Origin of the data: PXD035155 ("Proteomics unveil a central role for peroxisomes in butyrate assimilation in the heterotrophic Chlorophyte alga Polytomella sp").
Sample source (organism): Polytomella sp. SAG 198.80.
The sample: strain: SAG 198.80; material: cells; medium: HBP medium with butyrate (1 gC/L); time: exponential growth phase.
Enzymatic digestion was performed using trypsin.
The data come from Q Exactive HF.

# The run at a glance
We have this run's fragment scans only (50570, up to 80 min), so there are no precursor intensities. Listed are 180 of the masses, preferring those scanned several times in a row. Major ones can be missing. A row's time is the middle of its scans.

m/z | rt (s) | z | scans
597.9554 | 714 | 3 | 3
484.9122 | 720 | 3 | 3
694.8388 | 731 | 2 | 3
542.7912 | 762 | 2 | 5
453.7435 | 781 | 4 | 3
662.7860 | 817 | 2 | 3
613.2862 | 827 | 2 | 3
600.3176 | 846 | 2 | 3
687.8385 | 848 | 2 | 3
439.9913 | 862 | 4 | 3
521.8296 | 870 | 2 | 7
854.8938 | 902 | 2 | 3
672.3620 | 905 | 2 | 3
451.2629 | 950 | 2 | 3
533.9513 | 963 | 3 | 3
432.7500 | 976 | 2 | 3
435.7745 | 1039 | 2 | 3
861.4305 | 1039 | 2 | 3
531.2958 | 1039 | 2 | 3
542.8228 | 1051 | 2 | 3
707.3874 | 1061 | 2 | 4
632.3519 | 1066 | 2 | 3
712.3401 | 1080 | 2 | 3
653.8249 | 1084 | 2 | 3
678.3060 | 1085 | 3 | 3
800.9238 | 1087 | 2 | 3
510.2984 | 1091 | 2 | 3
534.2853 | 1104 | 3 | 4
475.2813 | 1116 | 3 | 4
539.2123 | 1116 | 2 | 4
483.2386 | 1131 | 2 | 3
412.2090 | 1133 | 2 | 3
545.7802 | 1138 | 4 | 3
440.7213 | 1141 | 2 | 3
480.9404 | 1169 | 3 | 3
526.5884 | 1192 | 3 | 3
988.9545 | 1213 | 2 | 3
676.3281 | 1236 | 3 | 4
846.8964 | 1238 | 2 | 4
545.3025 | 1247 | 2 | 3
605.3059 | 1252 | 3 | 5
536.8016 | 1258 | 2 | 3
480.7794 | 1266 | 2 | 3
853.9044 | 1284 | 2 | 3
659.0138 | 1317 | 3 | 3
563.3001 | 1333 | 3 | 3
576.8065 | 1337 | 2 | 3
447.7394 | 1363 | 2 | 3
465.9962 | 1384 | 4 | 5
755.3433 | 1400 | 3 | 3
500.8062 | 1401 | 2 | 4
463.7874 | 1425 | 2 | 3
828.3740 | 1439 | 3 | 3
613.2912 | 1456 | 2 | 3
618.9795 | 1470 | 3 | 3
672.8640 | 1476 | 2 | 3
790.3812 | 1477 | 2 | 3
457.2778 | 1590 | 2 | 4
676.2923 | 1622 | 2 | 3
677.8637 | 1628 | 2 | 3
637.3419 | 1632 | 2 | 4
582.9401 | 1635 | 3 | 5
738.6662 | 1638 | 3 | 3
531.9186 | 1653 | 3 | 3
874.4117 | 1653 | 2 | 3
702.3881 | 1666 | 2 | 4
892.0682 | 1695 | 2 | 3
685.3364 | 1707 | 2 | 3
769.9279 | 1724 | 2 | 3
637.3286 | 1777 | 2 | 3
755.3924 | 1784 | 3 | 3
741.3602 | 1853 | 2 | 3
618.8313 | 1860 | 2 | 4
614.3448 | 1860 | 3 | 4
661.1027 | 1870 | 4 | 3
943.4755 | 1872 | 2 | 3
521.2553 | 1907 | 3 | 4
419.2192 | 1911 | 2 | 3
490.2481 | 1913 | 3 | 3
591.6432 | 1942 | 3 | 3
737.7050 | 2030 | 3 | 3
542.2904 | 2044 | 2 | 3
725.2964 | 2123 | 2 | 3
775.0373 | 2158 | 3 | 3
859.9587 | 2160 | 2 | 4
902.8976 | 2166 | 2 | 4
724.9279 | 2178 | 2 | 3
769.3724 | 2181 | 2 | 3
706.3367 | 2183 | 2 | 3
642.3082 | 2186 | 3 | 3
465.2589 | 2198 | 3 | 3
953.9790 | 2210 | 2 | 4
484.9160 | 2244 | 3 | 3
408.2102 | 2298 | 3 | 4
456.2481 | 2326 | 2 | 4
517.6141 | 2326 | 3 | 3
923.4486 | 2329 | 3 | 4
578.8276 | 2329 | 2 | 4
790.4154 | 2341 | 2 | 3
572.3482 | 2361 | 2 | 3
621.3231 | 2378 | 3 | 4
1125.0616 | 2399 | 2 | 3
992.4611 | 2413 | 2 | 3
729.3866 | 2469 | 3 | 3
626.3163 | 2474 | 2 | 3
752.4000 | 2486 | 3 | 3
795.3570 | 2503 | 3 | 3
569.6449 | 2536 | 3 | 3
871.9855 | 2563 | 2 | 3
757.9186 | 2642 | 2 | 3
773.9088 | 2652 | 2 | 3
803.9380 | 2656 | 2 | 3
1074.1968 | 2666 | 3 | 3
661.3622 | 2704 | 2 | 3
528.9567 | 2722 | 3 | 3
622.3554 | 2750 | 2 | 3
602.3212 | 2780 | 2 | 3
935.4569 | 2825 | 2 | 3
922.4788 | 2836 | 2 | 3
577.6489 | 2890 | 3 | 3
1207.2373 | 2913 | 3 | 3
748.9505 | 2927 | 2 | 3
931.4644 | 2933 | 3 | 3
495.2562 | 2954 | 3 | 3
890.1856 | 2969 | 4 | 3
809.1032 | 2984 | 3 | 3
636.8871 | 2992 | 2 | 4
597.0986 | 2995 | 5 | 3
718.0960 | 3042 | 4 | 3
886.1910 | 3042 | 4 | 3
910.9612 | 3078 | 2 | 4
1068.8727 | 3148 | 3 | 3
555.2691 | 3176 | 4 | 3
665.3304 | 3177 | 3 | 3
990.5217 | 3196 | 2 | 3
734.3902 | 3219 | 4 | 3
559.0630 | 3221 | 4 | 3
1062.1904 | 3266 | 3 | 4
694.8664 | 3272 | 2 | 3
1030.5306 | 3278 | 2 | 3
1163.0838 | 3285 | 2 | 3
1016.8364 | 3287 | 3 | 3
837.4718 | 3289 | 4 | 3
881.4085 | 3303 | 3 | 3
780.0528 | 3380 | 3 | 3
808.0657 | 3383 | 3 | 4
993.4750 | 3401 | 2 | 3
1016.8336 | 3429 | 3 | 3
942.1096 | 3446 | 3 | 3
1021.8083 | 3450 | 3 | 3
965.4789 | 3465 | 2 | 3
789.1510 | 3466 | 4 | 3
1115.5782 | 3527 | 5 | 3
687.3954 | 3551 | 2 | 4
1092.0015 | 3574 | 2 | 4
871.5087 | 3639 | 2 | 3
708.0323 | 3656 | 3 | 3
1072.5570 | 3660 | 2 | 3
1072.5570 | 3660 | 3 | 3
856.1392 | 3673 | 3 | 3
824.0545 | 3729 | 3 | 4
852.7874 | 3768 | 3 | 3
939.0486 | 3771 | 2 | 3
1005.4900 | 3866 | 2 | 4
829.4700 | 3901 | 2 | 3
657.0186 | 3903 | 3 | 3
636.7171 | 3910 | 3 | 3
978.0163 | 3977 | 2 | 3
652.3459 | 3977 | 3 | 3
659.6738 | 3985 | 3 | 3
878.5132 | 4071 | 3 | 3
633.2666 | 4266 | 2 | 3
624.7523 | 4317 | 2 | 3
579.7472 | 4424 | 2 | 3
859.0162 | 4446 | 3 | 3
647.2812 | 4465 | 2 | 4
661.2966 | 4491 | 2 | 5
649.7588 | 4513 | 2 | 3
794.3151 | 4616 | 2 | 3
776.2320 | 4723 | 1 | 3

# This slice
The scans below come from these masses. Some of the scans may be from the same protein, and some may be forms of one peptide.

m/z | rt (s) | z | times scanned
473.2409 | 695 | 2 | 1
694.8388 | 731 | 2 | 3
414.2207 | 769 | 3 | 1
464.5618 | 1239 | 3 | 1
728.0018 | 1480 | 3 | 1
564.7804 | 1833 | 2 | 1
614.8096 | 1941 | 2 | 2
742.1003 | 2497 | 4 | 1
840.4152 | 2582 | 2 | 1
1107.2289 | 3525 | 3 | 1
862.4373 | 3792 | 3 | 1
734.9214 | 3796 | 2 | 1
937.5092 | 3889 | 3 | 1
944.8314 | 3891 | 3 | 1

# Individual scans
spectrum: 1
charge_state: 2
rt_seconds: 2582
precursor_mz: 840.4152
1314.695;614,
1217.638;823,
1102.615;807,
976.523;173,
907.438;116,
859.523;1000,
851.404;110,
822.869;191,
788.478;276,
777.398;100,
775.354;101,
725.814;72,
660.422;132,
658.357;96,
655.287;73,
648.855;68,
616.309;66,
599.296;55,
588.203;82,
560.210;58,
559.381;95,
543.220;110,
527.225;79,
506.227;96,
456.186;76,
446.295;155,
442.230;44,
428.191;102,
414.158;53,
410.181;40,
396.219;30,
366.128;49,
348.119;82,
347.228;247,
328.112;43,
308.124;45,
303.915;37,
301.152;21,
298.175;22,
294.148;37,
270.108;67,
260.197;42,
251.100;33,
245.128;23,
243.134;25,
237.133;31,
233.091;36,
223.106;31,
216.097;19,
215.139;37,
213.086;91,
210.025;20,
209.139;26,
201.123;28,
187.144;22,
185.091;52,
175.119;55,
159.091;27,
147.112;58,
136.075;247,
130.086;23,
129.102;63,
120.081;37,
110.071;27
Best hit: YSDPDGWAQTIVSIK
ID confidence: 99%
Other contenders: nothing close
Protein: Uncharacterized protein (PPAR00522_LOCUS18889, A0A7S0VPD8, Polytomella parva)
Assignments: 129.10 [y1-H2O]; 130.09 [y1-NH3]; 136.08 [immonium Y]; 147.11 [y1]; 159.09 [immonium W]; 185.09 [internal DP-CO]; 187.14 [internal TI-CO]; 201.12 [internal SI]; 213.09 [internal DP]; 215.14 [internal TI]; 223.11 [a2]; 233.09 [b2-H2O]; 251.10 [b2]; 260.20 [y2]; 270.11 [internal PDG]; 328.11 [internal DPD]; 347.23 [y3]; 348.12 [b3-H2O]; 366.13 [b3]; 446.30 [y4]; 456.19 [internal PDGW]; 527.23 [internal PDGWA]; 559.38 [y5]; 648.86 [y12-H2O++]; 660.42 [y6]; 788.48 [y7]; 859.52 [y8]; 1102.62 [y10]; 1217.64 [y11]; 1314.70 [y12]

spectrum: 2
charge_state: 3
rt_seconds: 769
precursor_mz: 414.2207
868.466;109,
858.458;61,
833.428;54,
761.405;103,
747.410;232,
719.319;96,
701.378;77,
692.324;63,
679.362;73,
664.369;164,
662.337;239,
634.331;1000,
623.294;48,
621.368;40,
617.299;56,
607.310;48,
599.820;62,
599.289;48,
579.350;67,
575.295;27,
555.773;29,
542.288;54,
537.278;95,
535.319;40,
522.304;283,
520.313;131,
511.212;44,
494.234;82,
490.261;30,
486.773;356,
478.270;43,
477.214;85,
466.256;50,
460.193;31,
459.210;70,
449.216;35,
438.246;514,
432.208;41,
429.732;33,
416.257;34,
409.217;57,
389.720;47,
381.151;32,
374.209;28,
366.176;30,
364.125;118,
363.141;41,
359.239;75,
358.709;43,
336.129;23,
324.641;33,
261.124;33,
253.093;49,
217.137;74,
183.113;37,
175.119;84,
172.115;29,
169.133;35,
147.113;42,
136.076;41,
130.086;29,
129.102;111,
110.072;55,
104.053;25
Best hit: IQDHLPQYAR
ID confidence: 99%
Other contenders: nothing close
Protein: Translocon-associated protein subunit alpha (PPAR00522_LOCUS13544, A0A7S0V245, Polytomella parva)
Assignments: 110.07 [immonium H]; 136.08 [immonium Y]; 175.12 [y1]; 366.18 [internal DHL]; 374.21 [y6++]; 381.15 [internal QDH]; 409.22 [y3]; 477.21 [b4-NH3]; 494.23 [b4]; 537.28 [y4]; 555.77 [y9-NH3++]; 607.31 [b5]; 617.30 [y5-NH3]; 634.33 [y5]; 747.41 [y6]

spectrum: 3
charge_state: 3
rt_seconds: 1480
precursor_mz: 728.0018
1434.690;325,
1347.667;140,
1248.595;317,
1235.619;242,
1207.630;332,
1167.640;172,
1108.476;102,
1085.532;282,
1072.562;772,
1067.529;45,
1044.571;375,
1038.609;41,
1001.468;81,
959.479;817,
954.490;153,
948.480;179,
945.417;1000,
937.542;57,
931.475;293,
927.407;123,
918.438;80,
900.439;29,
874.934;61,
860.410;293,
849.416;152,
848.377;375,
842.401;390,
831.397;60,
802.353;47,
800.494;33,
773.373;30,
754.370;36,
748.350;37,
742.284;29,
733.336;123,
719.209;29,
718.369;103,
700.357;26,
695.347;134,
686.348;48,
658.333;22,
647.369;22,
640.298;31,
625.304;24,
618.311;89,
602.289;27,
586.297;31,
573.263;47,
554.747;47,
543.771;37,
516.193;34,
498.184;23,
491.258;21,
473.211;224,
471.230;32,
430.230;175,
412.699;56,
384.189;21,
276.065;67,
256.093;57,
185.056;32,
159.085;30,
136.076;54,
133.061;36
Best hit: DC(cam)ASGGTVSVYHVTEQGWTK
ID confidence: 99%
Other contenders: nothing close
Protein: Proteasome subunit beta (PPAR00522_LOCUS21067, A0A7S0YSK3, Polytomella parva)
Assignments: 136.08 [immonium Y]; 276.07 [b2]; 473.21 [internal QGWT]; 491.26 [y4]; 602.29 [y5-NH3]; 748.35 [y6]; 831.40 [y7-H2O]; 849.42 [y7]; 874.93 [y16++]; 918.44 [y17++]; 948.48 [y8]; 1067.53 [y9-H2O]; 1085.53 [y9]; 1248.60 [y10]; 1347.67 [y11]; 1434.69 [y12]

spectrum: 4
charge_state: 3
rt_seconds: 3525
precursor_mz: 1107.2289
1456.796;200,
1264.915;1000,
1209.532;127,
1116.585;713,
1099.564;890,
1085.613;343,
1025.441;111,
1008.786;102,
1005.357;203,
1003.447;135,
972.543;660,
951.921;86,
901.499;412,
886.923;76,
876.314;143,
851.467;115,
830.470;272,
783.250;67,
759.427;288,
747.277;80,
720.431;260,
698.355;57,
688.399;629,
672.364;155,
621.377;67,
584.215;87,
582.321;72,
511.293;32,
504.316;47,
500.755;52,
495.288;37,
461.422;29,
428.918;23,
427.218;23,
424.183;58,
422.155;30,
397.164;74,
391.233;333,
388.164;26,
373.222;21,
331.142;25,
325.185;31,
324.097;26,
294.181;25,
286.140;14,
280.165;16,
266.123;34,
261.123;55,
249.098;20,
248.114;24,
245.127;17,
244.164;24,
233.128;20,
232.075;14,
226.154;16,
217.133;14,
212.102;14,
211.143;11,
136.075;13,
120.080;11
Best hit: no peptide assigned

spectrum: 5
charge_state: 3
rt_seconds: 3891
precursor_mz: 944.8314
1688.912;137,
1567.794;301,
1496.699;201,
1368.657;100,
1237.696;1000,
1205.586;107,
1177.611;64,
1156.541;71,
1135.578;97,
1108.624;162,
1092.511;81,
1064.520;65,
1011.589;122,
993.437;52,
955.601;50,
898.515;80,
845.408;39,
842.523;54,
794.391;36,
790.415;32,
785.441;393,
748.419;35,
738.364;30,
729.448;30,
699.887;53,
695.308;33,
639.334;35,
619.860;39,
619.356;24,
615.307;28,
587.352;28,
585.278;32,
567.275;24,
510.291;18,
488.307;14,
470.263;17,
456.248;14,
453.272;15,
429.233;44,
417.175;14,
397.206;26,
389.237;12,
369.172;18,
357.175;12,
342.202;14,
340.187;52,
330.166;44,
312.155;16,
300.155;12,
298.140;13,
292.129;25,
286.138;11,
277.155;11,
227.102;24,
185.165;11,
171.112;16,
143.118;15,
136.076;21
Best hit: GIESVEGVEAVIYQVPEILPAEVLEK with a sodium ion in place of a proton (+21.982 Da) (unlocalised)
ID confidence: 90%
Other contenders: nothing close
Protein: NAD(P)H dehydrogenase (quinone) (PPAR00522_LOCUS15298, A0A7S0V6V8, Polytomella parva)
Assignments: 136.08 [immonium Y]; 143.12 [a2]; 171.11 [b2]; 227.10 [internal PE]; 277.16 [internal IY]; 286.14 [internal VEG]; 292.13 [internal YQ]; 298.14 [internal PAE]; 300.16 [b3]; 312.16 [internal IES-H2O]; 330.17 [internal IES]; 340.19 [internal PEI]; 342.20 [internal EVL]; 369.17 [b4-H2O]; 389.24 [y3]; 397.21 [internal PAEV]; 429.23 [internal IESV]; 488.31 [y4]; 510.29 [internal PAEVL]; 615.31 [b6]; 619.36 [y11++]; 639.33 [internal PAEVLE]; 785.44 [y7]; 898.52 [y8]; 993.44 [b10]; 1011.59 [y9]; 1064.52 [a11]; 1092.51 [b11]; 1205.59 [b12]; 1237.70 [y11]; 1368.66 [b13]; 1496.70 [b14]

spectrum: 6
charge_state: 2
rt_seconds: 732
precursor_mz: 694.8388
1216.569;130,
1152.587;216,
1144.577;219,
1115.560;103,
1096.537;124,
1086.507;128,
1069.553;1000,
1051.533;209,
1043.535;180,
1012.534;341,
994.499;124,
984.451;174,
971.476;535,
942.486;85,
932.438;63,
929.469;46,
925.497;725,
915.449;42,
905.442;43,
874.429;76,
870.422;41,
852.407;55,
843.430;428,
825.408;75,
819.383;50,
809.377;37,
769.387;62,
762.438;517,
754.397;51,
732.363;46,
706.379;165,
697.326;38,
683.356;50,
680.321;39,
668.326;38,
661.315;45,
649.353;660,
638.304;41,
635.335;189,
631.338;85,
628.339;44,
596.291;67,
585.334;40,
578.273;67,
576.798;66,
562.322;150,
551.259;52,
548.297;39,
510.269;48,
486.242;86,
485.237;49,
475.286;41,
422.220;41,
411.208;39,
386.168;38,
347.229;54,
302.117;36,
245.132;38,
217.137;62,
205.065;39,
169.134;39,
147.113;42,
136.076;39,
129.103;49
Best hit: ATM(ox)GSYISSQTVK
ID confidence: 99%
Other contenders: nothing close
Protein: Proteasome subunit beta (PPAR00522_LOCUS21067, A0A7S0YSK3, Polytomella parva)
Assignments: 129.10 [y1-H2O]; 136.08 [immonium Y]; 147.11 [y1]; 205.07 [internal M(ox)G]; 302.12 [b3-H2O]; 347.23 [y3]; 475.29 [y4]; 562.32 [y5]; 631.34 [y6-H2O]; 649.35 [y6]; 762.44 [y7]; 925.50 [y8]; 1012.53 [y9]; 1051.53 [y10-H2O]; 1069.55 [y10]; 1152.59 [y11-CH4SO]

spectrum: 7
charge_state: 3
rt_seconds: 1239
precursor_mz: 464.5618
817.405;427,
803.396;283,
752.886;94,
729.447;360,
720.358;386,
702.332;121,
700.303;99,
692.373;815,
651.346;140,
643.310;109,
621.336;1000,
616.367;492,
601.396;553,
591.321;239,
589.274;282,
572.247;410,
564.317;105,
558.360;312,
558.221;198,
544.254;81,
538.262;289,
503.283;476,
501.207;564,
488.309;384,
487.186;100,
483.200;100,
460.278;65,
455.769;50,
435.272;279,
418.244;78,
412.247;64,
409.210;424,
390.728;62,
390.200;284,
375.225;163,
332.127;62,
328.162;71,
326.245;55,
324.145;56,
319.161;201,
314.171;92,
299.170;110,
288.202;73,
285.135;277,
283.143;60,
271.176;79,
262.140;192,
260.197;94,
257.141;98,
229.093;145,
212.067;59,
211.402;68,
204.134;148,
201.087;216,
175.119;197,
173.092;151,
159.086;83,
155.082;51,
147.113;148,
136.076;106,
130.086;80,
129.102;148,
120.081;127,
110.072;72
Best hit: HFSEAQAGEFLR
ID confidence: 99%
Other contenders: nothing close
Protein: Uncharacterized protein (PPAR00522_LOCUS18889, A0A7S0VPD8, Polytomella parva)
Assignments: 110.07 [immonium H]; 120.08 [immonium F]; 175.12 [y1]; 257.14 [a2]; 271.18 [y2-NH3]; 285.14 [b2]; 288.20 [y2]; 328.16 [internal AQAG]; 418.24 [y3-NH3]; 435.27 [y3]; 483.20 [b4-H2O]; 501.21 [b4]; 544.25 [a5]; 564.32 [y4]; 572.25 [b5]; 621.34 [y5]; 692.37 [y6]; 700.30 [b6]
Likely interfering peptide: AELLLADGK, charge 2, m/z 465.27; its peaks: 147.11 [y1]; 201.09 [b2]; 204.13 [y2]; 314.17 [b3]; 319.16 [y3]; 390.20 [y4]; 503.28 [y5]; 616.37 [y6]; 729.45 [y7]

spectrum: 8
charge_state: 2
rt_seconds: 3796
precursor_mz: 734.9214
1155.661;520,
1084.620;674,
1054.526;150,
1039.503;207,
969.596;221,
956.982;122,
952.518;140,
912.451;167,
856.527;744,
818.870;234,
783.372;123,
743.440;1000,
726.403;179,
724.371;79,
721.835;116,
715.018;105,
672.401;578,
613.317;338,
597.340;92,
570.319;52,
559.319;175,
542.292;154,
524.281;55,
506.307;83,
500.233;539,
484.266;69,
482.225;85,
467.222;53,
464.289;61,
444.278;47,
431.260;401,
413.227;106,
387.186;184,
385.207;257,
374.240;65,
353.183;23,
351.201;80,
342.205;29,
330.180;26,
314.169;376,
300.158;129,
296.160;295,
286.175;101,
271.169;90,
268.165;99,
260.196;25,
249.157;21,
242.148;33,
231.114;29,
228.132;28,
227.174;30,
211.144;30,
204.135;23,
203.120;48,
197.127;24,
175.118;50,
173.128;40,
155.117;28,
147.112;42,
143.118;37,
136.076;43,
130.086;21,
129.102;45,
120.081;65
Best hit: (ac)-ASIADLLALQGNIK
ID confidence: 99%
Other contenders: nothing close
Protein: Protein SDA1 (PPAR00522_LOCUS18756, A0A7S0VHF1, Polytomella parva)
Assignments: 129.10 [y1-H2O]; 130.09 [y1-NH3]; 147.11 [y1]; 227.17 [internal LL]; 228.13 [internal NI]; 242.15 [internal LQ]; 260.20 [y2]; 286.18 [a3]; 296.16 [b3-H2O]; 314.17 [b3]; 374.24 [y3]; 385.21 [b4]; 387.19 [internal SIAD]; 431.26 [y4]; 482.23 [b5-H2O]; 500.23 [b5]; 542.29 [y5-NH3]; 559.32 [y5]; 613.32 [b6]; 672.40 [y6]; 726.40 [b7]; 743.44 [y7]; 856.53 [y8]; 969.60 [y9]; 1155.66 [y11]

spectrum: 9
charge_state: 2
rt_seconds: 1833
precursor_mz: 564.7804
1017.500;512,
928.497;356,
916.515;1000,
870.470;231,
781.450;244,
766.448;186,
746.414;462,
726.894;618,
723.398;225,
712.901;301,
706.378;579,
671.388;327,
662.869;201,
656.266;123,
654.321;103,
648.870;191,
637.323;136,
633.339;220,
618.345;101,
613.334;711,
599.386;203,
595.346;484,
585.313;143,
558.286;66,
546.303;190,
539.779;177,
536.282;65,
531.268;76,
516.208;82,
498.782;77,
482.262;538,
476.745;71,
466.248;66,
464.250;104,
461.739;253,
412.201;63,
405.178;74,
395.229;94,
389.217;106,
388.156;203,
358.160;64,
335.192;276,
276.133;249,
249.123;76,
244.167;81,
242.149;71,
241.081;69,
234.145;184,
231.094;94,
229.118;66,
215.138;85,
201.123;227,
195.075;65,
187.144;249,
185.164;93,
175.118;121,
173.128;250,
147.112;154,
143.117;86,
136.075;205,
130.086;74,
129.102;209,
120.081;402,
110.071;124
Best hit: EEFQIFTSK
ID confidence: 99%
Other contenders: nothing close
Protein: Uncharacterized protein (PPAR00522_LOCUS18889, A0A7S0VPD8, Polytomella parva)
Assignments: 120.08 [immonium F]; 129.10 [y1-H2O]; 130.09 [y1-NH3]; 147.11 [y1]; 231.09 [a2]; 234.15 [y2]; 241.08 [b2-H2O]; 335.19 [y3]; 389.22 [internal FQI]; 405.18 [internal EFQ]; 464.25 [y4-H2O]; 482.26 [y4]; 516.21 [b4-H2O]; 595.35 [y5]; 706.38 [y6-NH3]; 723.40 [y6]; 870.47 [y7]

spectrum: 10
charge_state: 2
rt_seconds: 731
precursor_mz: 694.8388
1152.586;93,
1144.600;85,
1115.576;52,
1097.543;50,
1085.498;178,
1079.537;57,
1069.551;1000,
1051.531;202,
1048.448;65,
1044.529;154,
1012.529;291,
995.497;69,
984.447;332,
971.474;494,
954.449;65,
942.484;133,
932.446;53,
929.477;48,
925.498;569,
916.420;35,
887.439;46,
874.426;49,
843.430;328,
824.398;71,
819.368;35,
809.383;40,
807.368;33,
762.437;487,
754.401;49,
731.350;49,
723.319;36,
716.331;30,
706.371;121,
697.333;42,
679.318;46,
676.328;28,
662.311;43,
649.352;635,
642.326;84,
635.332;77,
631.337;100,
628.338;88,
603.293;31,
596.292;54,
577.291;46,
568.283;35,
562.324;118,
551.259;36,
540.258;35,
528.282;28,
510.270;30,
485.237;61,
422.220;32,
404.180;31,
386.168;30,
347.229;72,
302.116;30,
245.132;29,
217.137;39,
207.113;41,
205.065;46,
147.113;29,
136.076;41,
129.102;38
Same precursor as scan 6 and at about the same time. Recurring here: scan 6's y1, y3, y5, y6, y7, y8, y9 and y10.
Best hit: ATM(ox)GSYISSQTVK
ID confidence: 99%
Other contenders: nothing close
Protein: Proteasome subunit beta (PPAR00522_LOCUS21067, A0A7S0YSK3, Polytomella parva)
Assignments: 129.10 [y1-H2O]; 136.08 [immonium Y]; 147.11 [y1]; 205.07 [internal M(ox)G]; 302.12 [b3-H2O]; 347.23 [y3]; 404.18 [internal SSQT]; 562.32 [y5]; 631.34 [y6-H2O]; 649.35 [y6]; 676.33 [b7-CH4SO]; 762.44 [y7]; 925.50 [y8]; 995.50 [y9-NH3]; 1012.53 [y9]; 1069.55 [y10]; 1152.59 [y11-CH4SO]

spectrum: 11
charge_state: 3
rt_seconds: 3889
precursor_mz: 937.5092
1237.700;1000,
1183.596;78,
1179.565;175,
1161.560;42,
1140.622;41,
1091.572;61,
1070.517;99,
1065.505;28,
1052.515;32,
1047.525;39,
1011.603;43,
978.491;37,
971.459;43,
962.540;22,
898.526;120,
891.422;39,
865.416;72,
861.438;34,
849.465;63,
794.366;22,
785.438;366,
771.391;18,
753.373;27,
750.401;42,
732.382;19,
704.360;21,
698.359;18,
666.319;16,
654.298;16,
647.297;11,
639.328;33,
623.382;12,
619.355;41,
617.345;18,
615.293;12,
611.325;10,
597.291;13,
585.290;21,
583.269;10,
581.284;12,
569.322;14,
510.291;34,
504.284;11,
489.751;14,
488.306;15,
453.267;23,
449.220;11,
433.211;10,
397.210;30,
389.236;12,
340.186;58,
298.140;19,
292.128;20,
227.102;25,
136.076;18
Compared with scan 5, the neutral mass is about 21.97 Da lighter. Shared peaks include that scan's b6, y3, y4, y7, y8, y9, y11 and y11++. Moved by the same mass: scan 5's b10 to 971.46.
Best hit: GIESVEGVEAVIYQVPEILPAEVLEK
ID confidence: 90%
Other contenders: nothing close
Protein: NAD(P)H dehydrogenase (quinone) (PPAR00522_LOCUS15298, A0A7S0V6V8, Polytomella parva)
Assignments: 136.08 [immonium Y]; 227.10 [internal PE]; 292.13 [internal YQ]; 298.14 [internal PAE]; 340.19 [internal PEI]; 389.24 [y3]; 453.27 [internal PEIL]; 488.31 [y4]; 510.29 [internal PAEVL]; 597.29 [b6-H2O]; 615.29 [b6]; 617.35 [y5]; 619.36 [y11++]; 639.33 [internal PAEVLE]; 654.30 [b7-H2O]; 753.37 [b8-H2O]; 771.39 [b8]; 785.44 [y7]; 898.53 [y8]; 971.46 [b10]; 1011.60 [y9]; 1052.52 [b11-H2O]; 1070.52 [b11]; 1237.70 [y11]

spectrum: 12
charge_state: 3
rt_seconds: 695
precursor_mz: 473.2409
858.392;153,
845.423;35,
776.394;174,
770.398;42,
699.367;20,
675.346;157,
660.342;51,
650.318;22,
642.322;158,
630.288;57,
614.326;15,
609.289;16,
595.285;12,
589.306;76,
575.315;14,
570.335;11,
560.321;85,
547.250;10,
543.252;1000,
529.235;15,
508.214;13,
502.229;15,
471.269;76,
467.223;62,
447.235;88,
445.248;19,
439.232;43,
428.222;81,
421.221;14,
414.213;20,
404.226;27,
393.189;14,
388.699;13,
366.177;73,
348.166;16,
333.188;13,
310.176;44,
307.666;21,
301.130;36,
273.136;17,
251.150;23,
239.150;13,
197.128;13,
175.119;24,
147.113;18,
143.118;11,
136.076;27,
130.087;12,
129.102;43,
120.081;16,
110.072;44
Best hit: VRGDDVTDLHYK
ID confidence: 99%
Other contenders: nothing close
Protein: Proteasome subunit beta (PPAR00522_LOCUS21067, A0A7S0YSK3, Polytomella parva)
Assignments: 110.07 [immonium H]; 120.08 [b2-NH3++]; 129.10 [y1-H2O]; 130.09 [y1-NH3]; 136.08 [immonium Y]; 147.11 [y1]; 239.15 [b2-NH3]; 251.15 [internal LH]; 273.14 [internal HY-CO]; 301.13 [internal HY]; 310.18 [y2]; 366.18 [internal DLH]; 388.70 [y6++]; 414.21 [internal LHY]; 428.22 [b4]; 447.24 [y3]; 467.22 [internal TDLH]; 543.25 [b5]; 560.32 [y4]; 614.33 [a6]; 642.32 [b6]; 675.35 [y5]; 776.39 [y6]; 858.39 [b8]

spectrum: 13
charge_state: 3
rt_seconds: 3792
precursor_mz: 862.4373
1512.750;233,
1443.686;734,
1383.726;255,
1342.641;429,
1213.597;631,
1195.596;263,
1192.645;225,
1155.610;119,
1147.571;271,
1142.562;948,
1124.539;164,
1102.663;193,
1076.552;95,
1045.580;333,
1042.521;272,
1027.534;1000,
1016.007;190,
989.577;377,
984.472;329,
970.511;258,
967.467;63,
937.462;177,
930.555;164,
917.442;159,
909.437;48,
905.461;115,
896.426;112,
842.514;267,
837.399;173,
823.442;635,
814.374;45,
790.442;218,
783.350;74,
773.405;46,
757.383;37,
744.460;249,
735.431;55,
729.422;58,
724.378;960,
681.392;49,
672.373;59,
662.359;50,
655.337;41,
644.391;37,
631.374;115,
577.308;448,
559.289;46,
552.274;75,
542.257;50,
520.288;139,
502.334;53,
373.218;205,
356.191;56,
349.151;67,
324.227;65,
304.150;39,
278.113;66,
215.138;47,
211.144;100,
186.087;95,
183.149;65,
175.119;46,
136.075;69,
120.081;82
Best hit: ANYPIITAANLTEADGFVFGFPTR
ID confidence: 99%
Other contenders: nothing close
Protein: NAD(P)H dehydrogenase (quinone) (PPAR00522_LOCUS15298, A0A7S0V6V8, Polytomella parva)
Assignments: 120.08 [immonium F]; 136.08 [immonium Y]; 175.12 [y1]; 183.15 [internal PI-CO]; 186.09 [b2]; 211.14 [internal PI]; 215.14 [internal IT]; 278.11 [internal NY]; 324.23 [internal PII]; 349.15 [b3]; 356.19 [y3-NH3]; 373.22 [y3]; 520.29 [y4]; 542.26 [b5-NH3]; 559.29 [b5]; 577.31 [y5]; 655.34 [b6-NH3]; 672.37 [b6]; 724.38 [y6]; 823.44 [y7]; 970.51 [y8]; 1027.53 [y9]; 1142.56 [y10]; 1195.60 [y11-H2O]; 1213.60 [y11]; 1342.64 [y12]; 1443.69 [y13]

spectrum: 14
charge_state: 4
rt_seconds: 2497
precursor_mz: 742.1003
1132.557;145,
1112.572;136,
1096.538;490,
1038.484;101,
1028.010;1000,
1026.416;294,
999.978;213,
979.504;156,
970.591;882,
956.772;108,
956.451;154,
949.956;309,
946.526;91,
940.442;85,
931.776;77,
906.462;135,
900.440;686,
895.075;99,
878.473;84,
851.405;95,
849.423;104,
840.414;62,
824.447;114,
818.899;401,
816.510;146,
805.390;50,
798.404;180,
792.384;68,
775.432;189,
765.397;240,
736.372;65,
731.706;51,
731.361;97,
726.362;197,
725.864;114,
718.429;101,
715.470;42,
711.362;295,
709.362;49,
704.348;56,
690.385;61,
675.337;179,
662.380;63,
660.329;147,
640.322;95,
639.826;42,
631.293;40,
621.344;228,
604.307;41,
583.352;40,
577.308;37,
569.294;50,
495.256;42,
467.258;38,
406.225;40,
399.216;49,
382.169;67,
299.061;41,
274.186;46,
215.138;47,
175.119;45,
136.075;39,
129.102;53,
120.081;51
Best hit: VGQEC(cam)EAHGVVYWTAASIRDDAFEVR
ID confidence: 99%
Other contenders: nothing close
Protein: Uncharacterized protein (PPAR00522_LOCUS18889, A0A7S0VPD8, Polytomella parva)
Assignments: 120.08 [immonium F]; 129.10 [a2]; 136.08 [immonium Y]; 175.12 [y1]; 274.19 [y2]; 604.31 [y10++]; 621.34 [y5]; 639.83 [y11++]; 675.34 [y12++]; 725.86 [y13++]; 726.36 [y13++ isotope]; 731.36 [y19+++]; 736.37 [y6]; 818.90 [y14++]; 851.41 [y7]; 900.44 [y15++]; 949.96 [y16++]; 1028.01 [y18++]; 1096.54 [y19++]

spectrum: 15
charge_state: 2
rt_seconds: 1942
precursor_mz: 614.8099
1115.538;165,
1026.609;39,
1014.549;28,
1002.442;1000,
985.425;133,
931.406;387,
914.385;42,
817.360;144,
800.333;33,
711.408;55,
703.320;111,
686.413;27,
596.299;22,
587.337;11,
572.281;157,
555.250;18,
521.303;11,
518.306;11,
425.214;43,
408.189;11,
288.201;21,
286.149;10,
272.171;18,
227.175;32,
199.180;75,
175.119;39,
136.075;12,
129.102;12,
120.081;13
Best hit: LLANNMFSYR
ID confidence: 99%
Other contenders: nothing close
Protein: Proteasome subunit beta (PPAR00522_LOCUS21067, A0A7S0YSK3, Polytomella parva)
Assignments: 120.08 [immonium F]; 136.08 [immonium Y]; 175.12 [y1]; 199.18 [a2]; 227.18 [b2]; 408.19 [y3-NH3]; 425.21 [y3]; 555.25 [y4-NH3]; 572.28 [y4]; 703.32 [y5]; 800.33 [y6-NH3]; 817.36 [y6]; 914.39 [y7-NH3]; 931.41 [y7]; 985.43 [y8-NH3]; 1002.44 [y8]

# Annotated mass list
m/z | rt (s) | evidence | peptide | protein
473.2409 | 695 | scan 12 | VRGDDVTDLHYK | Proteasome subunit beta (A0A7S0YSK3)
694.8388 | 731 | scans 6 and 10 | ATM(ox)GSYISSQTVK | Proteasome subunit beta (A0A7S0YSK3)
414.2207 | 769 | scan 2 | IQDHLPQYAR | Translocon-associated protein subunit alpha (A0A7S0V245)
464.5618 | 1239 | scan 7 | HFSEAQAGEFLR | Uncharacterized protein (A0A7S0VPD8)
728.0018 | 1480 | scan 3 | DC(cam)ASGGTVSVYHVTEQGWTK | Proteasome subunit beta (A0A7S0YSK3)
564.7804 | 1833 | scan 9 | EEFQIFTSK | Uncharacterized protein (A0A7S0VPD8)
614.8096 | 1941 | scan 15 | LLANNMFSYR | Proteasome subunit beta (A0A7S0YSK3)
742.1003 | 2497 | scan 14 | VGQEC(cam)EAHGVVYWTAASIRDDAFEVR | Uncharacterized protein (A0A7S0VPD8)
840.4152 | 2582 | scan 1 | YSDPDGWAQTIVSIK | Uncharacterized protein (A0A7S0VPD8)
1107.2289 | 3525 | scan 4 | unknown | -
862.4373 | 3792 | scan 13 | ANYPIITAANLTEADGFVFGFPTR | NAD(P)H dehydrogenase (quinone) (A0A7S0V6V8)
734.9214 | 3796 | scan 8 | (ac)-ASIADLLALQGNIK | Protein SDA1 (A0A7S0VHF1)
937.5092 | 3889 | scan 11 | GIESVEGVEAVIYQVPEILPAEVLEK | NAD(P)H dehydrogenase (quinone) (A0A7S0V6V8)
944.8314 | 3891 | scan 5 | GIESVEGVEAVIYQVPEILPAEVLEK with a sodium ion in place of a proton (+21.982 Da); the site is not settled | NAD(P)H dehydrogenase (quinone) (A0A7S0V6V8)

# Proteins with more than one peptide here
- Scans 1, 7, 9 and 14: 4 peptides of Uncharacterized protein (PPAR00522_LOCUS18889, A0A7S0VPD8, Polytomella parva). These scans cover residues 191-216, 408-419, 453-461 and 529-543 of its 732 residues.
- Scans 3, 6, 10, 12 and 15: 4 peptides of Proteasome subunit beta (PPAR00522_LOCUS21067, A0A7S0YSK3, Polytomella parva). These scans cover residues 79-91, 141-150 and 226-257 of its 272 residues.
- Scans 5, 11 and 13: 2 peptides of NAD(P)H dehydrogenase (quinone) (PPAR00522_LOCUS15298, A0A7S0V6V8, Polytomella parva). These scans cover residues 26-51 and 58-81 of its 202 residues.